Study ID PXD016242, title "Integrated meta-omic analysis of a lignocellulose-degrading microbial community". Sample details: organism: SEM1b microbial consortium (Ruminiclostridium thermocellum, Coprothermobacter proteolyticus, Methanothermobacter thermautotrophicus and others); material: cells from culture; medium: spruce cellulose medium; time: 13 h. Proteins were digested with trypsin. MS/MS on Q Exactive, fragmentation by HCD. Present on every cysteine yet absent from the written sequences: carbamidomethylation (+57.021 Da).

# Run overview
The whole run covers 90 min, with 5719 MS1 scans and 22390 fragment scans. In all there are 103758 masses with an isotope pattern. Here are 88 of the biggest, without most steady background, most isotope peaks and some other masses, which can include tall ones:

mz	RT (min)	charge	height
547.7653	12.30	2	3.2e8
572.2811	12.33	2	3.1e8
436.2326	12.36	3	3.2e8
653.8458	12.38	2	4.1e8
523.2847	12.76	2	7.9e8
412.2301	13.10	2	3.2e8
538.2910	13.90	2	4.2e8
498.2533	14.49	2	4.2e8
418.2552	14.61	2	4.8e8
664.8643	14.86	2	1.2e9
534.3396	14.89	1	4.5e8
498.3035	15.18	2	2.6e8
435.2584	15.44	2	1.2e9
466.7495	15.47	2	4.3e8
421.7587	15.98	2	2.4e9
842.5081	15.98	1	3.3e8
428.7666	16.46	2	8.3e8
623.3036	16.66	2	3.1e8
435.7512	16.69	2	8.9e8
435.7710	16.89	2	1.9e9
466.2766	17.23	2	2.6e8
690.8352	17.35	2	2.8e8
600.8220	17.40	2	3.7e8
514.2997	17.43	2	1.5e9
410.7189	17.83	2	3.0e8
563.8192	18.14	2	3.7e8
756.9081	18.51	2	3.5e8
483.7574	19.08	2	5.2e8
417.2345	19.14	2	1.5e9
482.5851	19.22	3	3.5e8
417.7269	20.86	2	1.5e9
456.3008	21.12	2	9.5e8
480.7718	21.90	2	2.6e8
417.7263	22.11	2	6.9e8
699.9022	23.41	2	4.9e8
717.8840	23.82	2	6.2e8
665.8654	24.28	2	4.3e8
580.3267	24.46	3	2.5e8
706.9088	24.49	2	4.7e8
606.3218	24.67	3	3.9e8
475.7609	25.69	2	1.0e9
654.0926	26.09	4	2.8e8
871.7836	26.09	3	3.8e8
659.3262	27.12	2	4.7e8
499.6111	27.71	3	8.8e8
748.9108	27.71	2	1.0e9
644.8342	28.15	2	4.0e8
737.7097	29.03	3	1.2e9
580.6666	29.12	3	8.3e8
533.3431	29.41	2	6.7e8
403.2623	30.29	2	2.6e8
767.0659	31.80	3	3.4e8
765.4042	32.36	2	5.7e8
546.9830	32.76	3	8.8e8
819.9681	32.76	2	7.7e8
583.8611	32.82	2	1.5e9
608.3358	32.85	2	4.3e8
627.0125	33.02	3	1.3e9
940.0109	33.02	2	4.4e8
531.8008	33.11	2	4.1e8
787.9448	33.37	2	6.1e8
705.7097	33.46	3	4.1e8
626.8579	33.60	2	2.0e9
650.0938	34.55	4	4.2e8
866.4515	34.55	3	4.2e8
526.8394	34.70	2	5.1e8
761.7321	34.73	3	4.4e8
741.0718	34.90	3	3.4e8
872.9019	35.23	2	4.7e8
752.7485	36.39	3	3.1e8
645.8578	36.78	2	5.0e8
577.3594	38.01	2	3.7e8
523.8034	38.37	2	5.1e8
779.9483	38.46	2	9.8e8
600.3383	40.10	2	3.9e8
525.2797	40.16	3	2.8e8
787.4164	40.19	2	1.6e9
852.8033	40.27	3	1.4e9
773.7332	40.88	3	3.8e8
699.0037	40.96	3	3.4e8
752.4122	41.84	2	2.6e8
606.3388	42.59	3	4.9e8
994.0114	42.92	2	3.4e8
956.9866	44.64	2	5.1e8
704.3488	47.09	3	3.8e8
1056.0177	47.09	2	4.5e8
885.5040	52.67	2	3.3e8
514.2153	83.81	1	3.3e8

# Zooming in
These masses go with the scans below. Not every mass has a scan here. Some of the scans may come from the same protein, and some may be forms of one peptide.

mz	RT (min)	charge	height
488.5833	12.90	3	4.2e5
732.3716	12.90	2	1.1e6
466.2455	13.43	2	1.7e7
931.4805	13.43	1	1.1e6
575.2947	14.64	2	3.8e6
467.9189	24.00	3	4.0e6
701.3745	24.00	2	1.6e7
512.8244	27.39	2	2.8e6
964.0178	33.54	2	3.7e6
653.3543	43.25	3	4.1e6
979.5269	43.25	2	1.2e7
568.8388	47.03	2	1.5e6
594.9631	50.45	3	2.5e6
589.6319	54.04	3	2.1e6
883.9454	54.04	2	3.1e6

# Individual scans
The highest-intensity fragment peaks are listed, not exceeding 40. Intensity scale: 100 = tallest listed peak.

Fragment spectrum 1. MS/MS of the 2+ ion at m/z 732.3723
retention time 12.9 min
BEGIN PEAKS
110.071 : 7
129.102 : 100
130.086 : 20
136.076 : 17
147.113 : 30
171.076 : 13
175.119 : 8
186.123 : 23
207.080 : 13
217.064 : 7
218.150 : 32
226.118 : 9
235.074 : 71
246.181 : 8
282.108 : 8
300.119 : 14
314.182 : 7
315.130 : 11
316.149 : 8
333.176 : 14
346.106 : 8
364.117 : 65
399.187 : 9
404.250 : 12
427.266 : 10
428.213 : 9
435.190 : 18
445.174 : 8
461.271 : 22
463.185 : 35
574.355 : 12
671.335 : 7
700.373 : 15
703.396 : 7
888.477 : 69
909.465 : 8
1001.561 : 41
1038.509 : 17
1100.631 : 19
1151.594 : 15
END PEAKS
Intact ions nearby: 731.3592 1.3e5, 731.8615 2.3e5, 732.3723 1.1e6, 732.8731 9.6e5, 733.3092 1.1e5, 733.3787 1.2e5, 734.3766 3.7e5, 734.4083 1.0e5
Leading candidate: M(+15.99)SEVIGQEIKDAK, very high
Fragment annotation:
147.113  y1+
218.150  y2+
333.176  y3+
461.271  y4+
574.355  y5+
703.396  y6+
888.477  y8+
1001.561  y9+
1100.631  y10+
235.074  b2+
364.117  b3+
463.185  b4+
129.102  y1-H2O+
130.086  y1-NH3+
316.149  y3-NH3+
171.076  b2-CH4SO+
217.064  b2-H2O+
300.119  b3-CH4SO+
346.106  b3-H2O+
399.187  b4-CH4SO+
445.174  b4-H2O+
207.080  a2+
435.190  a4+
700.373  parent-CH4SO++
315.130  GQE internal
428.213  IGQE internal

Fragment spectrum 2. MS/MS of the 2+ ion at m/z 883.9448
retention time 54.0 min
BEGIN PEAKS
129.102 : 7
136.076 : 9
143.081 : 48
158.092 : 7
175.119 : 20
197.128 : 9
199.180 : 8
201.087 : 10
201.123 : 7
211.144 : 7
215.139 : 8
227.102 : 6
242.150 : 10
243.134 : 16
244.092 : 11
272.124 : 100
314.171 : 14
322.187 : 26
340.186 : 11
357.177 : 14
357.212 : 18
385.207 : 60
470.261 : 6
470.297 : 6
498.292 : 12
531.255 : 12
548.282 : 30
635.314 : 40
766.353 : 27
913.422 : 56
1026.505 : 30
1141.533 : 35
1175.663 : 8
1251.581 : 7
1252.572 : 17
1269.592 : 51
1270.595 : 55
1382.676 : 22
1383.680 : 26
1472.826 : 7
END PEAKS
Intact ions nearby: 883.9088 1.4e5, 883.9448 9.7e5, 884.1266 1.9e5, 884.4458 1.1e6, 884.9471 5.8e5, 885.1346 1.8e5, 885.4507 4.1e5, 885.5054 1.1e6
Leading candidate: AAELIQDIFMSPEFR, very high
Fragment annotation:
175.119  y1+
322.187  y2+
548.282  y4+
635.314  y5+
766.353  y6+
913.422  y7+
1026.505  y8+
1141.533  y9+
1269.592  y10+
1382.676  y11+
143.081  b2+
272.124  b3+
385.207  b4+
498.292  b5+
158.092  y1-NH3+
531.255  y4-NH3+
1251.581  y10-H2O+
1252.572  y10-NH3+
357.212  a4+
470.297  a5+
201.087  AE internal
215.139  EL-CO internal
227.102  PE internal
242.150  IQ internal
243.134  EL internal
244.092  QD internal
314.171  AEL internal
357.177  IQD internal
470.261  LIQD internal
1270.595  y10+ M+1
1383.680  y11+ M+1

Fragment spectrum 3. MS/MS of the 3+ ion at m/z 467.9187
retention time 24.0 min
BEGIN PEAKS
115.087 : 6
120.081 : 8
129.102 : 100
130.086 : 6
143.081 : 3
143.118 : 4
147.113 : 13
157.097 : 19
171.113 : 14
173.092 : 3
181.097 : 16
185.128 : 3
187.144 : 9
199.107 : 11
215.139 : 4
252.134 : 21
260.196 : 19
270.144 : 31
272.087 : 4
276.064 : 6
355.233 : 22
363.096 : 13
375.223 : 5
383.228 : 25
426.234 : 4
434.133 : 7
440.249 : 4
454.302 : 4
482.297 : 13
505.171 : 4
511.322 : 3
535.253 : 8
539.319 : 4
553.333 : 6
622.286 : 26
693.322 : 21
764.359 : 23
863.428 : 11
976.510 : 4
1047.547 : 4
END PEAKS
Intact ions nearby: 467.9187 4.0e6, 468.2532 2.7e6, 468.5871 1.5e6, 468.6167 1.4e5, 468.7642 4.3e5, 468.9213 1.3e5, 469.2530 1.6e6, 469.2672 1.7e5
Leading candidate: GVPTAIVAASCDIK, very high
Fragment annotation:
147.113  y1+
260.196  y2+
375.223  y3+
535.253  y4+
622.286  y5+
693.322  y6+
764.359  y7+
863.428  y8+
976.510  y9+
1047.547  y10+
157.097  b2+
426.234  b5+
539.319  b6+
130.086  y1-NH3+
129.102  a2+
511.322  a6+
115.087  AA-CO internal
143.081  AA internal
143.118  VA-CO internal
171.113  VA internal
173.092  TA internal
181.097  PT-H2O internal
185.128  AI internal
199.107  PT internal
252.134  PTA-H2O internal
270.144  PTA internal
276.064  CD internal
355.233  AIVA internal
363.096  SCD internal
383.228  PTAI internal
434.133  ASCD internal
482.297  PTAIV internal
553.333  PTAIVA internal

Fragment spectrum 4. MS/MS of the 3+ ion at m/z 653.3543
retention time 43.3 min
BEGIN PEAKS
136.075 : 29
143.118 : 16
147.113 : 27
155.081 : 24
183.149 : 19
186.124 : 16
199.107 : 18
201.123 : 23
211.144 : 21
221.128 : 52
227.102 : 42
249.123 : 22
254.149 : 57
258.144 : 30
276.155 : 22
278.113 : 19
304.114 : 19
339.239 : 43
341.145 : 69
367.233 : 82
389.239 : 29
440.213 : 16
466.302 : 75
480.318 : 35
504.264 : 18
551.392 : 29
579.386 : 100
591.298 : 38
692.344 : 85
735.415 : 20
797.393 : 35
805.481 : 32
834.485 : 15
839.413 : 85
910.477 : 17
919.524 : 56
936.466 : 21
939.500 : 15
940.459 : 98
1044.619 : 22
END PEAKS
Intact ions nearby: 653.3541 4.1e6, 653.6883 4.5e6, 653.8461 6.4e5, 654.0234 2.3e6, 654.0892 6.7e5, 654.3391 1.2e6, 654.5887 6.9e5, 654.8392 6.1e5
Leading candidate: LPGVIVPENVTFTSDLEK, very high
Fragment annotation:
147.113  y1+
276.155  y2+
389.239  y3+
504.264  y4+
591.298  y5+
692.344  y6+
839.413  y7+
940.459  y8+
211.144  b2+
367.233  b4+
480.318  b5+
579.386  b6+
805.481  b8+
919.524  b9+
258.144  y2-H2O+
183.149  a2+
339.239  a4+
551.392  a6+
155.081  PG internal
199.107  PE-CO internal
201.123  VT internal
221.128  TF-CO internal
227.102  PE internal
249.123  TF internal
254.149  PGV internal
304.114  TSD internal
341.145  PEN internal
440.213  VPEN internal
466.302  PGVIV internal

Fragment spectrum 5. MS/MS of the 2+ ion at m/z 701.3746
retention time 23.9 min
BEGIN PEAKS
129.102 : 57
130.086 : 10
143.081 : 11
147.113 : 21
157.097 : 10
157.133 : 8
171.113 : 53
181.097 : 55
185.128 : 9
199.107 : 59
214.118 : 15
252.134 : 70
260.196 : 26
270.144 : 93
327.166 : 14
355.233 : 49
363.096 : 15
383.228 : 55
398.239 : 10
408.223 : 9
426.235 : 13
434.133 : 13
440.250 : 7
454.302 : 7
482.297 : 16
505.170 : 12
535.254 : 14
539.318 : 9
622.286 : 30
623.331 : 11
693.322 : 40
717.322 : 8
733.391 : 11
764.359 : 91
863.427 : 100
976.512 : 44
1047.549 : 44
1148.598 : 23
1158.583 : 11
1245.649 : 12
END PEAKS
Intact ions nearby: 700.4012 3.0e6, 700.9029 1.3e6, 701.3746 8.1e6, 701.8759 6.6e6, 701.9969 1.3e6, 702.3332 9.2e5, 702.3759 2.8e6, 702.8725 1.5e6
Same neutral mass as scan 3, at another charge and at about the same time. The peaks in common include that scan's y2+, y4+, y5+, y6+, y7+, y8+, y9+ and y10+.
Leading candidate: GVPTAIVAASCDIK, very high
Fragment annotation:
147.113  y1+
260.196  y2+
535.254  y4+
622.286  y5+
693.322  y6+
764.359  y7+
863.427  y8+
976.512  y9+
1047.549  y10+
1148.598  y11+
1245.649  y12+
623.331  y12++
157.097  b2+
426.235  b5+
539.318  b6+
130.086  y1-NH3+
408.223  b5-H2O+
129.102  a2+
398.239  a5+
143.081  AA internal
157.133  AI-CO internal
171.113  VA internal
181.097  PT-H2O internal
185.128  AI internal
199.107  PT internal
252.134  PTA-H2O internal
270.144  PTA internal
355.233  AIVA internal
363.096  SCD internal
383.228  PTAI internal
434.133  ASCD internal
482.297  PTAIV internal

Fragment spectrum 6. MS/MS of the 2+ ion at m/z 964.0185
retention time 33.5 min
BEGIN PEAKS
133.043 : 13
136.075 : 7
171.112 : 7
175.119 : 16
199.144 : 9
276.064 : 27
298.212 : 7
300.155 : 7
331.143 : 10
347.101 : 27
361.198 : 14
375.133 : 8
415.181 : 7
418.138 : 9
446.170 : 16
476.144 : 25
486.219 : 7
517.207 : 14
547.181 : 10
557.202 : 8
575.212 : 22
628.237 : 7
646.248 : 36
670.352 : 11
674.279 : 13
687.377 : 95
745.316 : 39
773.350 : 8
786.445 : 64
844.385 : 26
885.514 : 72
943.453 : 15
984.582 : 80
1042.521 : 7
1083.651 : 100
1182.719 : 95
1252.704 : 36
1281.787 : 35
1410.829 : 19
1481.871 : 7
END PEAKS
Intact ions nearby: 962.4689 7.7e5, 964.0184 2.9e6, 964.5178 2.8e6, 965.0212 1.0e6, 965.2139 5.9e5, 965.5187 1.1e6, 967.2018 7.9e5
Leading candidate: AVCDAEVVVVVVPSQTVR, very high
Fragment annotation:
175.119  y1+
687.377  y6+
786.445  y7+
885.514  y8+
984.582  y9+
1083.651  y10+
1182.719  y11+
1281.787  y12+
1410.829  y13+
1481.871  y14+
171.112  b2+
331.143  b3+
446.170  b4+
517.207  b5+
646.248  b6+
745.316  b7+
844.385  b8+
943.453  b9+
1042.521  b10+
670.352  y6-NH3+
628.237  b6-H2O+
199.144  VV internal
276.064  CD internal
298.212  VVV internal
300.155  AEV internal
347.101  CDA internal
375.133  VCD internal
415.181  DAEV internal
476.144  CDAE internal
133.043  Imm-C(cam)

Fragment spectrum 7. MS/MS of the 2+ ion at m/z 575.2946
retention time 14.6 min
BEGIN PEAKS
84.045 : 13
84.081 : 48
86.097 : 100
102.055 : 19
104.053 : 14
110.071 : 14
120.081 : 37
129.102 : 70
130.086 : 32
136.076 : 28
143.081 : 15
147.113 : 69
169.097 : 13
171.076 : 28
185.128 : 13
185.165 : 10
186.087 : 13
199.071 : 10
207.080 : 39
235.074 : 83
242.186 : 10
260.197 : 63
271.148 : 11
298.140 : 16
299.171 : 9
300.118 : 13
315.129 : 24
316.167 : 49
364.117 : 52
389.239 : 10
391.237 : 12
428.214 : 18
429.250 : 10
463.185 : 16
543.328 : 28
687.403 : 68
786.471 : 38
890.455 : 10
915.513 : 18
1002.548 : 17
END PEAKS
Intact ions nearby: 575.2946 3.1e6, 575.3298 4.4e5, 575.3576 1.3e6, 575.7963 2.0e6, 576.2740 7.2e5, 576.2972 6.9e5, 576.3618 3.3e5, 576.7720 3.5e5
Compared with scan 1, this peptide measures about 314.16 Da lighter. Recurring here: scan 1's b2+, b3+, b4+ and y1+. Shifted by that mass: that scan's y5+ to 260.197 (y2+ here), y6+ to 389.239 (y3+ here), y9+ to 687.403 (y6+ here), y10+ to 786.471 (y7+ here).
Leading candidate: M(+15.99)SEVIGQEIK, very high
Fragment annotation:
147.113  y1+
260.197  y2+
389.239  y3+
687.403  y6+
786.471  y7+
915.513  y8+
1002.548  y9+
235.074  b2+
364.117  b3+
463.185  b4+
129.102  y1-H2O+
130.086  y1-NH3+
242.186  y2-H2O+
171.076  b2-CH4SO+
300.118  b3-CH4SO+
207.080  a2+
186.087  GQ internal
299.171  IGQ internal
315.129  GQE internal
428.214  IGQE internal
84.045  Imm-E-H2O
84.081  Imm-K-NH3
86.097  Imm-L/I
102.055  Imm-E
104.053  Imm-M

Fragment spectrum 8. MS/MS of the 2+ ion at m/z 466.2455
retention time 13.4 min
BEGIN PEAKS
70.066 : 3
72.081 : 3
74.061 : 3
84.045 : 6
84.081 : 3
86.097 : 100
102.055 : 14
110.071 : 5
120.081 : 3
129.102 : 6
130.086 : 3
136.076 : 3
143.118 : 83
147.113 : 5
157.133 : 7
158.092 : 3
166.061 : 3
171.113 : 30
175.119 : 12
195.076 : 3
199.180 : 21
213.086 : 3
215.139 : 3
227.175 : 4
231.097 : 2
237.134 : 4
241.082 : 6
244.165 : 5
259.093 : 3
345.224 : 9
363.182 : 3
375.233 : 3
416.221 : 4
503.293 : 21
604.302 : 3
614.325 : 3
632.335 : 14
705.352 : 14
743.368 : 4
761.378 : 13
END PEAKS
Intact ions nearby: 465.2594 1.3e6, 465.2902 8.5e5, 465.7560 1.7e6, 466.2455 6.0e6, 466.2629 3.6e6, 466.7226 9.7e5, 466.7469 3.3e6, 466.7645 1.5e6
Leading candidate: GLEEGTGLR, very high
Fragment annotation:
175.119  y1+
345.224  y3+
503.293  y5+
632.335  y6+
761.378  y7+
171.113  b2+
158.092  y1-NH3+
614.325  y6-H2O+
743.368  y7-H2O+
143.118  a2+
231.097  EE-CO internal
241.082  EE-H2O internal
259.093  EE internal
74.061  Imm-T
84.045  Imm-E-H2O
86.097  Imm-L/I
102.055  Imm-E

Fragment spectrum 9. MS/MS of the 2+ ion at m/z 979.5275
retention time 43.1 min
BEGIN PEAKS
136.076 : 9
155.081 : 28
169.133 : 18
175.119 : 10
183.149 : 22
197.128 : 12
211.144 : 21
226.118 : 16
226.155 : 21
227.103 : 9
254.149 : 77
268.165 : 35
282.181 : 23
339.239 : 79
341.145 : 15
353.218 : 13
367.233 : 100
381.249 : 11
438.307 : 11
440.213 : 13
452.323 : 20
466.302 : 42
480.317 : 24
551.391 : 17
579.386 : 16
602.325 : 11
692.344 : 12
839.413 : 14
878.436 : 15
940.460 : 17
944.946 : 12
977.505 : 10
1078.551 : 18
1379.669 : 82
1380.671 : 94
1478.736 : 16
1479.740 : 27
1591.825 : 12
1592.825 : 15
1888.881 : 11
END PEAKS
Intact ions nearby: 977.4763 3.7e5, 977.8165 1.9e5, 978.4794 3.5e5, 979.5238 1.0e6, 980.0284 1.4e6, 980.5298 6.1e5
Same neutral mass as scan 4, at another charge and at about the same time. The peaks in common include that scan's b2+, b4+, b5+, b6+, y6+, y7+ and y8+.
Leading candidate: LPGVIVPENVTFTSDLEK, high
Fragment annotation:
692.344  y6+
839.413  y7+
940.460  y8+
1379.669  y12+
1478.736  y13+
1591.825  y14+
211.144  b2+
268.165  b3+
367.233  b4+
480.317  b5+
579.386  b6+
183.149  a2+
339.239  a4+
452.323  a5+
551.391  a6+
254.149  PGV internal
341.145  PEN internal
440.213  VPEN internal
466.302  PGVIV internal
1380.671  y12+ M+1
1479.740  y13+ M+1
1592.825  y14+ M+1

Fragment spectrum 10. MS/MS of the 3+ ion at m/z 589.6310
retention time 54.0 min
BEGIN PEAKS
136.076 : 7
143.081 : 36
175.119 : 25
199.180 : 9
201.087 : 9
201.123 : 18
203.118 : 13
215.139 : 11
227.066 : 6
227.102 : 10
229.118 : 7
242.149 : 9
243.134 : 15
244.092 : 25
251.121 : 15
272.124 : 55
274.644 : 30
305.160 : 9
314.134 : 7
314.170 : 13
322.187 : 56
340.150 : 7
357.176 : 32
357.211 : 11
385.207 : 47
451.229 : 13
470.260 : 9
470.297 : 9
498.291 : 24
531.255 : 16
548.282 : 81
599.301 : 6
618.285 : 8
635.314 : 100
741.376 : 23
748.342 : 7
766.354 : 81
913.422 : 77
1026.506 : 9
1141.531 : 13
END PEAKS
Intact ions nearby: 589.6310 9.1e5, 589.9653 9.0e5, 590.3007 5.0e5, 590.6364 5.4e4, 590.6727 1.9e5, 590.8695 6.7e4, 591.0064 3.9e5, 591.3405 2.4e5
Same neutral mass as scan 2, at another charge and at about the same time. Shared peaks include that scan's y1+, y2+, y4+, y5+, y6+, y7+, y8+ and y9+.
Leading candidate: AAELIQDIFMSPEFR, very high
Fragment annotation:
175.119  y1+
322.187  y2+
451.229  y3+
548.282  y4+
274.644  y4++
635.314  y5+
766.354  y6+
913.422  y7+
1026.506  y8+
1141.531  y9+
143.081  b2+
272.124  b3+
385.207  b4+
498.291  b5+
741.376  b7+
305.160  y2-NH3+
531.255  y4-NH3+
618.285  y5-NH3+
748.342  y6-H2O+
357.211  a4+
470.297  a5+
201.087  AE internal
201.123  DI-CO internal
215.139  EL-CO internal
227.102  PE internal
229.118  DI internal
242.149  IQ internal
243.134  EL internal
244.092  QD internal
314.134  SPE internal
314.170  AEL internal
357.176  IQD internal
470.260  LIQD internal

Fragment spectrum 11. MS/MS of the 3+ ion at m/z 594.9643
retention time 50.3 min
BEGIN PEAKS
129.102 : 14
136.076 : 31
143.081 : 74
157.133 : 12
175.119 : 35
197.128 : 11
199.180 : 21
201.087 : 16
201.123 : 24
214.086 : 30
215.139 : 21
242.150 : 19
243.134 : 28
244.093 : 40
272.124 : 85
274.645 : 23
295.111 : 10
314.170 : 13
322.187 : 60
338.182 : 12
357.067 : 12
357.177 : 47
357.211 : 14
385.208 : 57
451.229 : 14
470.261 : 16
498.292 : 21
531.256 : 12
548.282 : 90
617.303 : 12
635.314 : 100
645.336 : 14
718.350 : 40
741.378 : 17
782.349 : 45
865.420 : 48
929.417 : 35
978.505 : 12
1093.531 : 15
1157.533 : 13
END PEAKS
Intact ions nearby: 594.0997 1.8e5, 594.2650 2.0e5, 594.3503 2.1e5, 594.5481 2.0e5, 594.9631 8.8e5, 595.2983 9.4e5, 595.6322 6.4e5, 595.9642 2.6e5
Against scan 2, this peptide measures about 16.00 Da heavier. Shared peaks include that scan's b2+, b3+, b4+, b5+, y1+, y2+, y4+ and y5+. Shifted by that mass: scan 2's y6+ to 782.349, y7+ to 929.417, y9+ to 1157.533.
Leading candidate: AAELIQDIFM(+15.99)SPEFR, very high
Fragment annotation:
175.119  y1+
322.187  y2+
451.229  y3+
548.282  y4+
274.645  y4++
635.314  y5+
782.349  y6+
929.417  y7+
1157.533  y9+
143.081  b2+
272.124  b3+
385.208  b4+
498.292  b5+
741.378  b7+
531.256  y4-NH3+
617.303  y5-H2O+
718.350  y6-CH4SO+
865.420  y7-CH4SO+
978.505  y8-CH4SO+
1093.531  y9-CH4SO+
357.211  a4+
201.087  AE internal
215.139  EL-CO internal
242.150  IQ internal
243.134  EL internal
244.093  QD internal
295.111  FM(+15.99) internal
314.170  AEL internal
357.177  IQD internal
470.261  LIQD internal

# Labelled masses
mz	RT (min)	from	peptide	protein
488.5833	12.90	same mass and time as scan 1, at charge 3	M(+15.99)SEVIGQEIKDAK	gpsA
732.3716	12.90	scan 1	M(+15.99)SEVIGQEIKDAK	gpsA
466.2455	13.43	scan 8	GLEEGTGLR	gpsA
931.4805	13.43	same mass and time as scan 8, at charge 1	GLEEGTGLR	gpsA
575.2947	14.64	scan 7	M(+15.99)SEVIGQEIK	gpsA
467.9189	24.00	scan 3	GVPTAIVAASCDIK	gpsA
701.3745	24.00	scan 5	GVPTAIVAASCDIK	gpsA
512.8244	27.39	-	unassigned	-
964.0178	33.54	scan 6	AVCDAEVVVVVVPSQTVR	gpsA
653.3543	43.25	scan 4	LPGVIVPENVTFTSDLEK	gpsA
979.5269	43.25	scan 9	LPGVIVPENVTFTSDLEK	gpsA
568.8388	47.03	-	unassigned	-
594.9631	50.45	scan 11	AAELIQDIFM(+15.99)SPEFR	gpsA
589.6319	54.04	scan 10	AAELIQDIFMSPEFR	gpsA
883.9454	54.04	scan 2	AAELIQDIFMSPEFR	gpsA

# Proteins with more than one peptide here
- Scans 1, 2, 3, 4, 5, 6, 7, 8, 9, 10 and 11: 7 peptides of Glycerol-3-phosphate dehydrogenase [NAD(P)+] (gpsA, A3DE75, Acetivibrio thermocellus). These scans cover residues 51-86, 108-129 and 145-173 of its 339 residues.